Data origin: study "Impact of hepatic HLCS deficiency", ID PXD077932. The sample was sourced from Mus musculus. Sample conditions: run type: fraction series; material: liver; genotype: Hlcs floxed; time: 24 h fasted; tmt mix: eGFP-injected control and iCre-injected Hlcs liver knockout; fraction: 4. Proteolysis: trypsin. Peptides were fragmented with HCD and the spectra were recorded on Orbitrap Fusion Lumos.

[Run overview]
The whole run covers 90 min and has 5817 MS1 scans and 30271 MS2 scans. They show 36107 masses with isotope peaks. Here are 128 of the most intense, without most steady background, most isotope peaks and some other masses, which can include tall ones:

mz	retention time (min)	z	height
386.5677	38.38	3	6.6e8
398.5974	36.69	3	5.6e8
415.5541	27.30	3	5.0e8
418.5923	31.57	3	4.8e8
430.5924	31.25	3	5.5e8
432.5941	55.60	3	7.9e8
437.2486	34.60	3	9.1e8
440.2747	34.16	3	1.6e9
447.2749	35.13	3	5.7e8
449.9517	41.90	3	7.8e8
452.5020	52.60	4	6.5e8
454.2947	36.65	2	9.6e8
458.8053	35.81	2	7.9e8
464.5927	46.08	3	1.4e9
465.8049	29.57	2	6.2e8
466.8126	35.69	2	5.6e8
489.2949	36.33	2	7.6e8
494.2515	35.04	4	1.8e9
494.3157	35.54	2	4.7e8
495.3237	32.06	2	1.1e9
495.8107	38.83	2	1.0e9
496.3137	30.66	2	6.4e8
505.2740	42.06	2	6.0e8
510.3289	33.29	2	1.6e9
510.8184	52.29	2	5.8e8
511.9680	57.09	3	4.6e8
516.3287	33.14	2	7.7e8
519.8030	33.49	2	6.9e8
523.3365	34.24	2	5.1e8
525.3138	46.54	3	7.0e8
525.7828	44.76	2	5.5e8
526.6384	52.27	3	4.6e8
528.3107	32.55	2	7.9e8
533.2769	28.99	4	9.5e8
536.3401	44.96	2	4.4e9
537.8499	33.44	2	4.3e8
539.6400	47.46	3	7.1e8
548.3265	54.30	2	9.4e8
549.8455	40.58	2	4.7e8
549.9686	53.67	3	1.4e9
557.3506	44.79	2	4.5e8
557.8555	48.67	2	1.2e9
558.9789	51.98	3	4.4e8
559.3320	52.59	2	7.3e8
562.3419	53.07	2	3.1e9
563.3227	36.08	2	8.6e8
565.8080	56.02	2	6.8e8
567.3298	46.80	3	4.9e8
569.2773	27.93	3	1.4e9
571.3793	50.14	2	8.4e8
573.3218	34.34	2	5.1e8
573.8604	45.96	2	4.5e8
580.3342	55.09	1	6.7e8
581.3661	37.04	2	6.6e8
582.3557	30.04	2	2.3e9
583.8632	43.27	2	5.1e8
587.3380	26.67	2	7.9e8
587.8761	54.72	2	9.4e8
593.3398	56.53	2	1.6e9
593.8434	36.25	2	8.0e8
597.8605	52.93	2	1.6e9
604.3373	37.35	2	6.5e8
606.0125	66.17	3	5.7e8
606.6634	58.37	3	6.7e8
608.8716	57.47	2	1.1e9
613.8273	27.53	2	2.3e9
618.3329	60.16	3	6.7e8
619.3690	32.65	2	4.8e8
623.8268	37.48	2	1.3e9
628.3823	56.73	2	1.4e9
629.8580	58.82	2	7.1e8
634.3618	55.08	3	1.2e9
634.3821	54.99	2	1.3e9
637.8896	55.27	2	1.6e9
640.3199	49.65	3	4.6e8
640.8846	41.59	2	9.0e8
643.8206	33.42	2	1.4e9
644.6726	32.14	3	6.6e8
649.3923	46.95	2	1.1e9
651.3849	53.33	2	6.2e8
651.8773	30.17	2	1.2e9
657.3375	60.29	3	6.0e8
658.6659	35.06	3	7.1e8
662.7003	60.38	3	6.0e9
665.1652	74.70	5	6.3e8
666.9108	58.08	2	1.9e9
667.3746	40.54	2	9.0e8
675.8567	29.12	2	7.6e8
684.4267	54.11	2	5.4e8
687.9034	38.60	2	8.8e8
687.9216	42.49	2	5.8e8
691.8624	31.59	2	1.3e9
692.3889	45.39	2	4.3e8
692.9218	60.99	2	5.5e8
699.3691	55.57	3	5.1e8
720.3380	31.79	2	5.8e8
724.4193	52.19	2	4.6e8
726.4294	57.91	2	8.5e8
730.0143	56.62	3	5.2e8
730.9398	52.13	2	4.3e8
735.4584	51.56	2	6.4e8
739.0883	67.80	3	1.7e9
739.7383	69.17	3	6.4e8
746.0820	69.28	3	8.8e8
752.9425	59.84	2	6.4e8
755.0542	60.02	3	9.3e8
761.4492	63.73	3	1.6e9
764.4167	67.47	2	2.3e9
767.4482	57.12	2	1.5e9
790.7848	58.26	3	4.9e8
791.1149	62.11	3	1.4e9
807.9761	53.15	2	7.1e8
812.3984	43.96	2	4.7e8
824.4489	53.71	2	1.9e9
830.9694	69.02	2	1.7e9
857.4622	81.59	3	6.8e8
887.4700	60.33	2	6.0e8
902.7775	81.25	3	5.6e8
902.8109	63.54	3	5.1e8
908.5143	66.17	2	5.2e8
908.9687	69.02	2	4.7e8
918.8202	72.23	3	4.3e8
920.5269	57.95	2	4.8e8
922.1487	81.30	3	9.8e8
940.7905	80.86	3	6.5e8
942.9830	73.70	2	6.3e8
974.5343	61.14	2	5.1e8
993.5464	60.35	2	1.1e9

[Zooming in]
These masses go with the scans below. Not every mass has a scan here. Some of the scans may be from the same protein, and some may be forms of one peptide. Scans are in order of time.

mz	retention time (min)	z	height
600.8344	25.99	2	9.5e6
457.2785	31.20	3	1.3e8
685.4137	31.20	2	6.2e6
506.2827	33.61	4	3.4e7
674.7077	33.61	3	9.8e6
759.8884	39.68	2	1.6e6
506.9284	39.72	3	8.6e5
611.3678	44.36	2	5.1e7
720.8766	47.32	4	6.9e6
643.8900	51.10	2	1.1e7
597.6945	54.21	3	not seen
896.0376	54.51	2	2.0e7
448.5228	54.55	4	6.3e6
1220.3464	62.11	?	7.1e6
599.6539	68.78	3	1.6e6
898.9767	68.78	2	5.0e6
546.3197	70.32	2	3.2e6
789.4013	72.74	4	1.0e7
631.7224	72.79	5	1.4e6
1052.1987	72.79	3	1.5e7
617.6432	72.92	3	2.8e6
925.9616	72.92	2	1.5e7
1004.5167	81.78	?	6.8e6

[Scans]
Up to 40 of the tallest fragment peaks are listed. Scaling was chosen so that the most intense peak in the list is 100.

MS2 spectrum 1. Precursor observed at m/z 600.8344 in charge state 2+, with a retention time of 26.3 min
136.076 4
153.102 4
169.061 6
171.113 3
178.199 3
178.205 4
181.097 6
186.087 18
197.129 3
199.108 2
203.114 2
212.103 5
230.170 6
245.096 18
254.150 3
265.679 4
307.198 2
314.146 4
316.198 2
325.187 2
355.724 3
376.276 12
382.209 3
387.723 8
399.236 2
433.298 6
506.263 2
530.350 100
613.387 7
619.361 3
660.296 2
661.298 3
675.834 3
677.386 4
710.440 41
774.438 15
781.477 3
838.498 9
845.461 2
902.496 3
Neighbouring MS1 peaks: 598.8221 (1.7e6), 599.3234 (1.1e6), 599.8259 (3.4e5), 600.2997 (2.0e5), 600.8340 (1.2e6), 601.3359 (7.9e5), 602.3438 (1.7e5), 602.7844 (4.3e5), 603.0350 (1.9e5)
Peak annotations:
530.350 y(3)
710.440 y(5)-64
186.087 b(2)
245.096 int(PM[+15.9949])
774.438 y(5)
376.276 y(1)
838.498 y(7)-64
387.723 y(5)^2+
613.387 y(4)-64
169.061 b(2)-17
230.170 whole tag
433.298 y(2)
677.386 y(4)
355.724 y(5)-64^2+
171.113 int(IG)
902.496 y(7)
781.477 y(6)-64
Peptide candidates:
#1 GQIGAPM[+15.9949]PGK[+229.1629] | near certain, 99%
Protein: Pyruvate carboxylase, mitochondrial (Pc, Q05920)

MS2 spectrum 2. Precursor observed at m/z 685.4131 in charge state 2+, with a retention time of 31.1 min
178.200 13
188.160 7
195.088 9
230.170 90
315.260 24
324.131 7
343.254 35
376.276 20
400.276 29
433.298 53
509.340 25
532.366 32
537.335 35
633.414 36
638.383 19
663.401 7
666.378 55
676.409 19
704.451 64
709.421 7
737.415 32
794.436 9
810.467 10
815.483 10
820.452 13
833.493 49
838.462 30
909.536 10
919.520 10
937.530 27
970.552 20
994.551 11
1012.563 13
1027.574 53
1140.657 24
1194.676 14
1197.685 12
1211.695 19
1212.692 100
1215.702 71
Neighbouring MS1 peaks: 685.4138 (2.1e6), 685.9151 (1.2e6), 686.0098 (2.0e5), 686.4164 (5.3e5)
Peak annotations:
230.170 whole tag
704.451 y(5)
666.378 b(4)
1027.574 y(8)
433.298 y(2)
833.493 y(6)
633.414 y(4)
537.335 b(3)
343.254 b(1)
532.366 y(3)
737.415 b(5)
838.462 b(6)
400.276 b(2)
937.530 b(7)
509.340 a(3)
315.260 a(1)
970.552 y(7)
376.276 y(1)
638.383 a(4)
676.409 parent-18^2+
820.452 b(6)-18
994.551 b(8)
919.520 b(7)-18
909.536 a(7)
815.483 y(6)-18
810.467 a(6)
195.088 int(GH)
709.421 a(5)
324.131 int(GHE)
Peptide candidates:
#1 [+229.1629]-LGHEATVGK[+229.1629] | near certain, 99%
Protein: ATP-citrate synthase (Acly, Q91V92)

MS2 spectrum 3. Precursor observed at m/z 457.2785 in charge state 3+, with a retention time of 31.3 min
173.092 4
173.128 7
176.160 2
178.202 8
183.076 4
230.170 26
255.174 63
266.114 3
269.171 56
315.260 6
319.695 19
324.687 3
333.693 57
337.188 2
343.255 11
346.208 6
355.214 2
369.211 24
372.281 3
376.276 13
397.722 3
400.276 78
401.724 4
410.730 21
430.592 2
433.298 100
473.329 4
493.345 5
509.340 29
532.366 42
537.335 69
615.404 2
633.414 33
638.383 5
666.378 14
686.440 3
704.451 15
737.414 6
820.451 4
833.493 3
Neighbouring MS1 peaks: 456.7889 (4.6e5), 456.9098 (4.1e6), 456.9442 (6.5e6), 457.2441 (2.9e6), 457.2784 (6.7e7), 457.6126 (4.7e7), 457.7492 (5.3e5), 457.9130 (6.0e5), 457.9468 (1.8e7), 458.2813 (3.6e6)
Same neutral mass as scan 2, in a different charge state and at about the same time. The peaks in common include scan 2's b(4), b(5), y(1), y(2), y(3), y(4), y(5) and y(6).
Peak annotations:
433.298 y(2)
400.276 b(2)
537.335 b(3)
333.693 b(4)^2+
269.171 b(3)^2+
532.366 y(3)
633.414 y(4)
509.340 a(3)
230.170 whole tag
369.211 b(5)^2+
410.730 b(6)-18^2+
704.451 y(5)
666.378 b(4)
376.276 y(1)
343.255 b(1)
315.260 a(1)
737.414 b(5)
638.383 a(4)
173.092 int(AT)
820.451 b(6)-18
372.281 a(2)
686.440 y(5)-18
833.493 y(6)
324.687 b(4)-18^2+
615.404 y(4)-18
Peptide candidates:
#1 [+229.1629]-LGHEATVGK[+229.1629] | near certain, 99%
Protein: ATP-citrate synthase (Acly, Q91V92)

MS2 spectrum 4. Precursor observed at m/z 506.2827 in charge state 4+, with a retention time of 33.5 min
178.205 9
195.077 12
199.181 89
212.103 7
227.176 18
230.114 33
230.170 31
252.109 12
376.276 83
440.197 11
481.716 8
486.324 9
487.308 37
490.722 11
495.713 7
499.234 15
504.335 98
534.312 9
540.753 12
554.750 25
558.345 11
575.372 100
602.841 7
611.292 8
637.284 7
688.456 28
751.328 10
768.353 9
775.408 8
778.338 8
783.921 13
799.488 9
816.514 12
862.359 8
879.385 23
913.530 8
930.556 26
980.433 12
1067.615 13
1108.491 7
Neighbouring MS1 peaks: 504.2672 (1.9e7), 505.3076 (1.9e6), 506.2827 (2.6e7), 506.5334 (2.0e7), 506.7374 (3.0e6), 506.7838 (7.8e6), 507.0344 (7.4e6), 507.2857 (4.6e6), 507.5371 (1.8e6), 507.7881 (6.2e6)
Peak annotations:
575.372 y(3)
504.335 y(2)
199.181 a(2)
376.276 y(1)
487.308 y(2)-17
230.114 int(TQ)
230.170 whole tag
688.456 y(4)
930.556 y(6)
227.176 b(2)
1067.615 y(7)
783.921 y(11)^2+
816.514 y(5)
252.109 int(NH)
558.345 y(3)-17
534.312 y(7)^2+
799.488 y(5)-17
486.324 y(2)-18
913.530 y(6)-17
775.408 y(11)-17^2+
602.841 y(8)^2+
212.103 int(TQ-18)
Peptide candidates:
#1 LITQTFNHHNQLAQK[+229.1629] | near certain, 99%
Protein: Nuclear migration protein nudC (Nudc, O35685)

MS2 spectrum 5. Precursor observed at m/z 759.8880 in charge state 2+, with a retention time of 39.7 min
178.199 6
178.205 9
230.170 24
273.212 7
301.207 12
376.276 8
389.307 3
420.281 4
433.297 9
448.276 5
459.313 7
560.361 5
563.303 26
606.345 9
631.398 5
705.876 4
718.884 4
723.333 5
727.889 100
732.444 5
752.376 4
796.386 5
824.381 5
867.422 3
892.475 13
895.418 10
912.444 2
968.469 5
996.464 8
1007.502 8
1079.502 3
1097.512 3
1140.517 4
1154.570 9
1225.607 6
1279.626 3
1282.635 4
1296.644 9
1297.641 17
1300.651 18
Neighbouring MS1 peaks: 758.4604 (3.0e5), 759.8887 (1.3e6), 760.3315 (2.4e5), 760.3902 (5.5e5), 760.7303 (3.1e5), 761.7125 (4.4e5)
Peak annotations:
727.889 parent-64^2+
563.303 b(3)
230.170 whole tag
892.475 y(6)-64
301.207 b(1)
895.418 b(6)
606.345 y(3)-18
1154.570 y(8)-64
376.276 y(1)
996.464 b(7)
1007.502 y(7)-64
459.313 y(2)-64
273.212 a(1)
560.361 y(3)-64
968.469 a(7)
448.276 b(2)
824.381 b(5)
796.386 a(5)
732.444 y(5)-64
631.398 y(4)-64
723.333 b(4)
420.281 a(2)
867.422 a(6)
1079.502 b(8)-64
Peptide candidates:
#1 [+229.1629]-AFDC[+57.0215]TATM[+15.9949]K[+229.1629] | near certain, 99%
Protein: Pyruvate carboxylase, mitochondrial (Pc, Q05920)

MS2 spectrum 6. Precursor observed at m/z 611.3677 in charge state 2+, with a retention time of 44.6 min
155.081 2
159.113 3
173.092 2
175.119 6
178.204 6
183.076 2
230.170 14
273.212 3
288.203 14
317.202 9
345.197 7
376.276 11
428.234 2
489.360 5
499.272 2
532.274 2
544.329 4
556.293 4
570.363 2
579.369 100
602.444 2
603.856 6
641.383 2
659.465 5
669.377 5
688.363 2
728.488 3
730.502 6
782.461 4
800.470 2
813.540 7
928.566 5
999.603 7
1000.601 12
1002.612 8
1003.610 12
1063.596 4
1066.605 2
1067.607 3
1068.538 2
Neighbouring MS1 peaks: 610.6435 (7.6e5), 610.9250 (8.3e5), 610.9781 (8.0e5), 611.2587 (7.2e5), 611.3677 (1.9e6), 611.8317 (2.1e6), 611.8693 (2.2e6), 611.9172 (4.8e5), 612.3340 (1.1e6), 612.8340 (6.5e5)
Peak annotations:
579.369 parent-64^2+
230.170 whole tag
376.276 y(1)
317.202 a(1)
345.197 b(1)
813.540 y(6)-64
730.502 y(5)
489.360 y(2)
669.377 b(5)-64
659.465 y(4)
782.461 b(6)-64
556.293 b(4)-64
428.234 b(2)-64
499.272 b(3)-64
602.444 y(3)
Peptide candidates:
#1 [+229.1629]-DM[+15.9949]AGLLK[+229.1629] | near certain, 99%
Protein: Pyruvate carboxylase, mitochondrial (Pc, Q05920)

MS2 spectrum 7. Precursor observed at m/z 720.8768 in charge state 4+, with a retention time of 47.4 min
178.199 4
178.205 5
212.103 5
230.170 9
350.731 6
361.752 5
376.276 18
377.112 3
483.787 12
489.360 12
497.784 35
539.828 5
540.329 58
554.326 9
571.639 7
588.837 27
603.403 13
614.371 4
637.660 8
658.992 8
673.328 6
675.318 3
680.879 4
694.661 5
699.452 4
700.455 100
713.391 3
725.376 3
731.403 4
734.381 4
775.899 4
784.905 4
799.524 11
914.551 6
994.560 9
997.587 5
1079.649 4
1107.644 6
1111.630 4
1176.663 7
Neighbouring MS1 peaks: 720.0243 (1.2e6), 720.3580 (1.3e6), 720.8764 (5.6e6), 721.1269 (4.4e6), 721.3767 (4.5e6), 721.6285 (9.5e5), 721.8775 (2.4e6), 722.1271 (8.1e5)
Peak annotations:
700.455 y(4)
497.784 b(4)^2+
376.276 y(1)
603.403 y(3)
489.360 y(2)
799.524 y(5)
554.326 b(5)^2+
230.170 whole tag
994.560 b(4)
914.551 y(6)
350.731 y(4)^2+
1107.644 b(5)
694.661 b(13)^3+
212.103 int(PN)
997.587 y(7)-64
775.899 b(9)-18^2+
734.381 b(8)^2+
1079.649 a(5)
1111.630 y(8)-64
784.905 b(9)^2+
725.376 b(8)-18^2+
377.112 int(NM[+15.9949]D)
Peptide candidates:
#1 [+229.1629]-K[+229.1629]YEDIC[+57.0215]P[+15.9949]STHNM[+15.9949]DVPNIK[+229.1629] | likely, 70%
Protein: Eukaryotic translation initiation factor 5A-1 (Eif5a, P63242) (or a close relative), if the peptide is right

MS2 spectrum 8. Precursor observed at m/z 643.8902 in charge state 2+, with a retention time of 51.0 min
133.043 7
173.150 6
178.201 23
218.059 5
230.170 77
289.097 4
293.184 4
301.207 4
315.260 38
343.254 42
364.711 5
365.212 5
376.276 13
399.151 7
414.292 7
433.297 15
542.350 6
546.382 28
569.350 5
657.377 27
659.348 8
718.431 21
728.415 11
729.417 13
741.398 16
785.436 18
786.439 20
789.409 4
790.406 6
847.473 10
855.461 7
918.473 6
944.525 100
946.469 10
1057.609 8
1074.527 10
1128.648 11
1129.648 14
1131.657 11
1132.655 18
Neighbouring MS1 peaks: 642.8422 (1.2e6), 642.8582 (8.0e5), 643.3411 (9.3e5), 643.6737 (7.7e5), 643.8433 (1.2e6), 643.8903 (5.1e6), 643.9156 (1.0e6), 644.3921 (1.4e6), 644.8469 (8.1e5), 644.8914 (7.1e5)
Peak annotations:
944.525 y(7)
230.170 whole tag
343.254 b(1)
315.260 a(1)
546.382 y(3)
718.431 y(5)
741.398 b(5)
433.297 y(2)
376.276 y(1)
847.473 y(6)
399.151 int(PEGD)
569.350 b(3)
Peptide candidates:
#1 [+229.1629]-LPEGDLGK[+229.1629] | near certain, 99%
Protein: Eukaryotic translation initiation factor 5A-1 (Eif5a, P63242)

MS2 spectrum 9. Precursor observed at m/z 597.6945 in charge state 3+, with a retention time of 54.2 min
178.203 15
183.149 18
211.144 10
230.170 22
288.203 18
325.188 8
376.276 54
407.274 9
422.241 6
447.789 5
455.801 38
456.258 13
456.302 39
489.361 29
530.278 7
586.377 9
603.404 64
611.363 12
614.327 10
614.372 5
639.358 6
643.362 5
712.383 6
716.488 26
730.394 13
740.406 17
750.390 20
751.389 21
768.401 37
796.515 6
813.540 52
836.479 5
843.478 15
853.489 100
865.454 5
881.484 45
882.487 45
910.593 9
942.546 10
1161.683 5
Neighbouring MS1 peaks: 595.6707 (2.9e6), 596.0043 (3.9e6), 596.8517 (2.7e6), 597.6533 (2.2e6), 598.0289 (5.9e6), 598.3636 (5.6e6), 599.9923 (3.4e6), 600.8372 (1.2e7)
Peak annotations:
853.489 a(9)
603.404 y(3)
376.276 y(1)
813.540 y(5)
882.487 b(9) isotope
881.484 b(9)
456.302 y(6)^2+ isotope
455.801 y(6)^2+
768.401 b(8)
489.361 y(2)
716.488 y(4)
230.170 whole tag
750.390 b(8)-18
183.149 int(LP-28)
740.406 a(8)
456.258 b(4)
211.144 int(LP)
910.593 y(6)
407.274 y(5)^2+
586.377 y(3)-17
325.188 int(PLN)
422.241 int(PPLN)
796.515 y(5)-17
Peptide candidates:
#1 IEGRPGASLPPLNLK[+229.1629] | near certain, 99%
Protein: Pyruvate carboxylase, mitochondrial (Pc, Q05920)

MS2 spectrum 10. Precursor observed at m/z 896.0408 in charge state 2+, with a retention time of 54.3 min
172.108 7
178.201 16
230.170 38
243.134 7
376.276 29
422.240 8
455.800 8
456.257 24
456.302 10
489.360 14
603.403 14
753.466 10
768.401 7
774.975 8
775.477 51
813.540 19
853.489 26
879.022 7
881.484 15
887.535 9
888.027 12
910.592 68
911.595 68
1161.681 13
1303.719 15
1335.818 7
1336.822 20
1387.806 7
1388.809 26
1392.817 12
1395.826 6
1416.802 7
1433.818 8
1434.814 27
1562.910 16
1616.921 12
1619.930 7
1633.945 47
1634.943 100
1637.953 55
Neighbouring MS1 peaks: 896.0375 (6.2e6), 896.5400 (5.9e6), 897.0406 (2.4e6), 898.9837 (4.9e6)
The same neutral mass as scan 9, in a different charge state and at about the same time. Recurring here: that scan's b(4), b(8), b(9), y(1), y(2), y(3), y(5) and y(6).
Peak annotations:
911.595 y(6) isotope
910.592 y(6)
230.170 whole tag
376.276 y(1)
853.489 a(9)
456.257 b(4)
813.540 y(5)
881.484 b(9)
603.403 y(3)
489.360 y(2)
774.975 y(13)^2+
422.240 int(PPLN)
1335.818 y(11)
768.401 b(8)
243.134 b(2)
Peptide candidates:
#1 IEGRPGASLPPLNLK[+229.1629] | near certain, 99%
Protein: Pyruvate carboxylase, mitochondrial (Pc, Q05920)

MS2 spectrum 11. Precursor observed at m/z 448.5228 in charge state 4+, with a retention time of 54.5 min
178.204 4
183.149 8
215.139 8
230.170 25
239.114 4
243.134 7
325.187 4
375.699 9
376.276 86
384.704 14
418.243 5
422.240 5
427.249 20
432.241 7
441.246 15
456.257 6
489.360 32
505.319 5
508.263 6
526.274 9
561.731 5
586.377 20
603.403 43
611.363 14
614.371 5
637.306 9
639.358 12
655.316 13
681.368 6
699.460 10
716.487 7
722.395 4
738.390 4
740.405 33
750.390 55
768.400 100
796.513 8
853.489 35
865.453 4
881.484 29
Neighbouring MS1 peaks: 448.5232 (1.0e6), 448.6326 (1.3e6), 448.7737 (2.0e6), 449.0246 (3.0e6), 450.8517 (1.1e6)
The same neutral mass as scan 9, at another charge and at about the same time. Recurring here: scan 9's b(4), b(8), b(9), y(1), y(2), y(3) and y(4).
Peak annotations:
768.400 b(8)
376.276 y(1)
750.390 b(8)-18
603.403 y(3)
853.489 a(9)
740.405 a(8)
489.360 y(2)
881.484 b(9)
230.170 whole tag
586.377 y(3)-17
441.246 b(9)^2+
384.704 b(8)^2+
699.460 y(4)-17
375.699 b(8)-18^2+
796.513 y(5)-17
215.139 a(2)
432.241 b(9)-18^2+
716.487 y(4)
243.134 b(2)
681.368 b(7)
456.257 b(4)
422.240 int(PPLN)
325.187 int(PLN)
Peptide candidates:
#1 IEGRPGASLPPLNLK[+229.1629] | near certain, 99%
Protein: Pyruvate carboxylase, mitochondrial (Pc, Q05920)

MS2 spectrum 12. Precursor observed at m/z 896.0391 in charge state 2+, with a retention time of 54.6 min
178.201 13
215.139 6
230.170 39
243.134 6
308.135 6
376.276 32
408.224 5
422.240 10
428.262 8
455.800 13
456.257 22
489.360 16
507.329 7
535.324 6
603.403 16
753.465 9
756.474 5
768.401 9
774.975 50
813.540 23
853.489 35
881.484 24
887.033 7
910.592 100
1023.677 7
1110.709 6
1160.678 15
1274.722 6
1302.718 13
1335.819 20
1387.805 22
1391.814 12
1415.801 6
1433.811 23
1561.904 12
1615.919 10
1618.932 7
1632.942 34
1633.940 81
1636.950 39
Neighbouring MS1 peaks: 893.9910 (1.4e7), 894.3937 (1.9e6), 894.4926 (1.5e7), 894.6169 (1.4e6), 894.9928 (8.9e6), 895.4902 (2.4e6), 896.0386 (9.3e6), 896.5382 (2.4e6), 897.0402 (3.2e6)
The same neutral mass as scan 11, in a different charge state and at about the same time. Shared peaks include scan 11's b(2), b(4), b(8), b(9), y(1), y(2) and y(3).
Peak annotations:
910.592 y(6)
774.975 y(13)^2+
230.170 whole tag
853.489 a(9)
376.276 y(1)
881.484 b(9)
813.540 y(5)
456.257 b(4)
1387.805 a(14)
1335.819 y(11)
489.360 y(2)
603.403 y(3)
1302.718 b(13)
422.240 int(PPLN)
768.401 b(8)
428.262 a(4)
1023.677 y(7)
887.033 parent-18^2+
243.134 b(2)
535.324 int(PPLNL)
1415.801 b(14)
215.139 a(2)
1110.709 y(8)
1274.722 a(13)
Peptide candidates:
#1 IEGRPGASLPPLNLK[+229.1629] | near certain, 99%
Protein: Pyruvate carboxylase, mitochondrial (Pc, Q05920)

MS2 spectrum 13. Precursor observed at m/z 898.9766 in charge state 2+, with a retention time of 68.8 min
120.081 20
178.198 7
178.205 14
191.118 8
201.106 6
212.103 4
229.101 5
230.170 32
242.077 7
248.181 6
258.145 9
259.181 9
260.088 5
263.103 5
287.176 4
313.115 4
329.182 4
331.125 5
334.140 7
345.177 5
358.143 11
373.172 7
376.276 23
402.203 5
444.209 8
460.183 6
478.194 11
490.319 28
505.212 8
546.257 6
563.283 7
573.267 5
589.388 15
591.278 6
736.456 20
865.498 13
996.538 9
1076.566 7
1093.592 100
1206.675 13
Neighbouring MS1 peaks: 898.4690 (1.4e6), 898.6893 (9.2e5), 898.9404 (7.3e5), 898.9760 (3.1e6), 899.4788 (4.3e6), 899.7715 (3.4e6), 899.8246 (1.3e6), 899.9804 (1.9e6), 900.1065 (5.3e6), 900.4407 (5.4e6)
Peak annotations:
1093.592 y(7)
230.170 whole tag
490.319 y(2)
376.276 y(1)
736.456 y(4)
120.081 immonium F
589.388 y(3)
1206.675 y(8)
865.498 y(5)
478.194 b(5)
358.143 int(PME)
258.145 int(SGI)
996.538 y(6)
191.118 a(2)
505.212 int(PMEF)
334.140 b(3)
563.283 a(6)
1076.566 y(7)-17
373.172 int(DSGI)
242.077 int(DSG-18)
591.278 b(6)
201.106 int(PM-28)
460.183 b(5)-18
229.101 int(PM)
260.088 int(DSG)
263.103 int(FD)
573.267 b(6)-18
Peptide candidates:
#1 AFDSGIIPMEFVNK[+229.1629] | near certain, 99%
Protein: ATP-citrate synthase (Acly, Q91V92)

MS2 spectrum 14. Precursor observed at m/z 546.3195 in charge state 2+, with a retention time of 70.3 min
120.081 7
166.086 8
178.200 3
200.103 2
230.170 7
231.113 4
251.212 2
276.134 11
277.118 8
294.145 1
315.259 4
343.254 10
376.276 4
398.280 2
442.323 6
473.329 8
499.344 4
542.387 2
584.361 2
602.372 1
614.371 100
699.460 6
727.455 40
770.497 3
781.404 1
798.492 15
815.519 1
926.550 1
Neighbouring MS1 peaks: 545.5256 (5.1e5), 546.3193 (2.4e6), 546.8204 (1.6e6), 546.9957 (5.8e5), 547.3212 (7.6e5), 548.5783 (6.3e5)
Peak annotations:
614.371 b(4)
727.455 b(5)
798.492 b(6)
276.134 y(2)-18
343.254 b(1)
277.118 y(2)-17
166.086 y(1)
120.081 immonium F
230.170 whole tag
442.323 b(2)
699.460 a(5)
499.344 b(3)
315.259 a(1)
770.497 a(6)
200.103 int(AQ)
926.550 b(7)
294.145 y(2)
Peptide candidates:
#1 [+229.1629]-IVGDLAQF | near certain, 99%
Protein: Pyruvate carboxylase, mitochondrial (Pc, Q05920)

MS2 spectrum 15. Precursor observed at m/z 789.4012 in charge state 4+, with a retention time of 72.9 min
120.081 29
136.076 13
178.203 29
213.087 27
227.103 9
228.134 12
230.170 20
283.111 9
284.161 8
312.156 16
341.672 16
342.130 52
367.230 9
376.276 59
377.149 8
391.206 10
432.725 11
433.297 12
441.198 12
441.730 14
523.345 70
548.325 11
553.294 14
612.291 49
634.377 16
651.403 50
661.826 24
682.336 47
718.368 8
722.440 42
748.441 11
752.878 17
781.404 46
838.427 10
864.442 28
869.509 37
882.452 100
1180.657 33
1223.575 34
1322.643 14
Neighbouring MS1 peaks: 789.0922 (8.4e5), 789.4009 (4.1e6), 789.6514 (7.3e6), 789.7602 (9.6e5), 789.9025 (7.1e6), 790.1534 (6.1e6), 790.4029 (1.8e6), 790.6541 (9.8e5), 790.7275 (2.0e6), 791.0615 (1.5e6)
Peak annotations:
882.452 b(6)
523.345 y(2)
376.276 y(1)
342.130 int(PED)
651.403 y(3)
612.291 b(9)^2+
682.336 b(4)
781.404 b(5)
722.440 y(4)
869.509 y(5)
1223.575 b(9)
1180.657 y(8)
120.081 immonium F
864.442 b(6)-18
213.087 int(PD)
661.826 b(10)^2+
230.170 whole tag
752.878 b(12)-18^2+
634.377 y(3)-17
341.672 b(4)^2+
312.156 int(PDV)
553.294 b(3)
1322.643 b(10)
441.730 b(6)^2+
136.076 immonium Y
441.198 int(PEDV)
432.725 b(6)-18^2+
391.206 b(5)^2+
227.103 int(PE)
367.230 b(1)
718.368 b(11)^2+
377.149 int(SAAM[+15.9949])
Peptide candidates:
#1 [+229.1629]-HGEEVTPEDVLSAAM[+15.9949]YPDVFAQFK[+229.1629] | near certain, 99%
Protein: Pyruvate carboxylase, mitochondrial (Pc, Q05920)

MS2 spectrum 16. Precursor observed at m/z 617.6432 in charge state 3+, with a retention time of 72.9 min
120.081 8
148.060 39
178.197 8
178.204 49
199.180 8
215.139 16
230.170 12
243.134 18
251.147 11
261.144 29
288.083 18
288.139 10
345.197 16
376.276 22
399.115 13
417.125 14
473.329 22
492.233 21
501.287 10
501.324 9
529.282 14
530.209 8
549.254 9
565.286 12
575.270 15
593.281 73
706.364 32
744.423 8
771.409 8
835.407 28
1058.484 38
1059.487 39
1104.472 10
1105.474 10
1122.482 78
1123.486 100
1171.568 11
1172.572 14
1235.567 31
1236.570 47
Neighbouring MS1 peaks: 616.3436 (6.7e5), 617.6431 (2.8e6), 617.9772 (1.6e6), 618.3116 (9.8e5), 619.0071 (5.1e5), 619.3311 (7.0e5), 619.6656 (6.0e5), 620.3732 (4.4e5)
Peak annotations:
1123.486 b(8) isotope
1122.482 b(8)
593.281 b(3)
1236.570 b(9) isotope
1059.487 b(8)-64 isotope
148.060 y(1)
1058.484 b(8)-64
706.364 b(4)
1235.567 b(9)
261.144 y(2)
835.407 b(5)
492.233 b(2)
243.134 y(2)-18
288.083 int(GDD)
215.139 int(TL)
345.197 b(1)
575.270 b(3)-18
529.282 b(3)-64
417.125 int(EGDD)
1172.572 b(9)-64 isotope
230.170 whole tag
565.286 a(3)
1171.568 b(9)-64
1105.474 b(8)-18 isotope
1104.472 b(8)-18
771.409 b(5)-64
Peptide candidates:
#1 [+229.1629]-DM[+15.9949]TLEGDDLILEIE | near certain, 99%
Protein: Pyruvate carboxylase, mitochondrial (Pc, Q05920)

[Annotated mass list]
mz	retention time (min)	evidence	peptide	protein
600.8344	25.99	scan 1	GQIGAPM[+15.9949]PGK[+229.1629]	Pc
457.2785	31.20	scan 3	[+229.1629]-LGHEATVGK[+229.1629]	Acly
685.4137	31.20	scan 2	[+229.1629]-LGHEATVGK[+229.1629]	Acly
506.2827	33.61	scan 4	LITQTFNHHNQLAQK[+229.1629]	Nudc
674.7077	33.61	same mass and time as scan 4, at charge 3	LITQTFNHHNQLAQK[+229.1629]	Nudc
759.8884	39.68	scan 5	[+229.1629]-AFDC[+57.0215]TATM[+15.9949]K[+229.1629]	Pc
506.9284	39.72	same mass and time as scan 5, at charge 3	[+229.1629]-AFDC[+57.0215]TATM[+15.9949]K[+229.1629]	Pc
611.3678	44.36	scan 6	[+229.1629]-DM[+15.9949]AGLLK[+229.1629]	Pc
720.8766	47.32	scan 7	[+229.1629]-K[+229.1629]YEDIC[+57.0215]P[+15.9949]STHNM[+15.9949]DVPNIK[+229.1629] (uncertain)	Eif5a (or a close relative), if the peptide is right
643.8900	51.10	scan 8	[+229.1629]-LPEGDLGK[+229.1629]	Eif5a
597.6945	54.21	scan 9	IEGRPGASLPPLNLK[+229.1629]	Pc
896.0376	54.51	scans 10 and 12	IEGRPGASLPPLNLK[+229.1629]	Pc
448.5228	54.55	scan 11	IEGRPGASLPPLNLK[+229.1629]	Pc
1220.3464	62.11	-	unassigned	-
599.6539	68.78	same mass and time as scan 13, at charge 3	AFDSGIIPMEFVNK[+229.1629]	Acly
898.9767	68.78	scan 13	AFDSGIIPMEFVNK[+229.1629]	Acly
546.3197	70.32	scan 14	[+229.1629]-IVGDLAQF	Pc
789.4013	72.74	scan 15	[+229.1629]-HGEEVTPEDVLSAAM[+15.9949]YPDVFAQFK[+229.1629]	Pc
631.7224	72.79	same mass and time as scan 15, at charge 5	[+229.1629]-HGEEVTPEDVLSAAM[+15.9949]YPDVFAQFK[+229.1629]	Pc
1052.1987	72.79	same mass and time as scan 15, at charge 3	[+229.1629]-HGEEVTPEDVLSAAM[+15.9949]YPDVFAQFK[+229.1629]	Pc
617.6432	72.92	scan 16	[+229.1629]-DM[+15.9949]TLEGDDLILEIE	Pc
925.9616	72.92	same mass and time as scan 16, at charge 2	[+229.1629]-DM[+15.9949]TLEGDDLILEIE	Pc
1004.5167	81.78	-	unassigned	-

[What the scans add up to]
- Scans 1, 5, 6, 9, 10, 11, 12, 14, 15 and 16: 7 peptides of Pyruvate carboxylase, mitochondrial (Pc, Q05920). These scans cover residues 742-748, 847-855, 913-920, 974-988, 998-1021, 1110-1119 and 1165-1178 of its 1178 residues.
- Scans 2, 3 and 13: 2 peptides of ATP-citrate synthase (Acly, Q91V92). These scans cover residues 89-97 and 939-952 of its 1091 residues.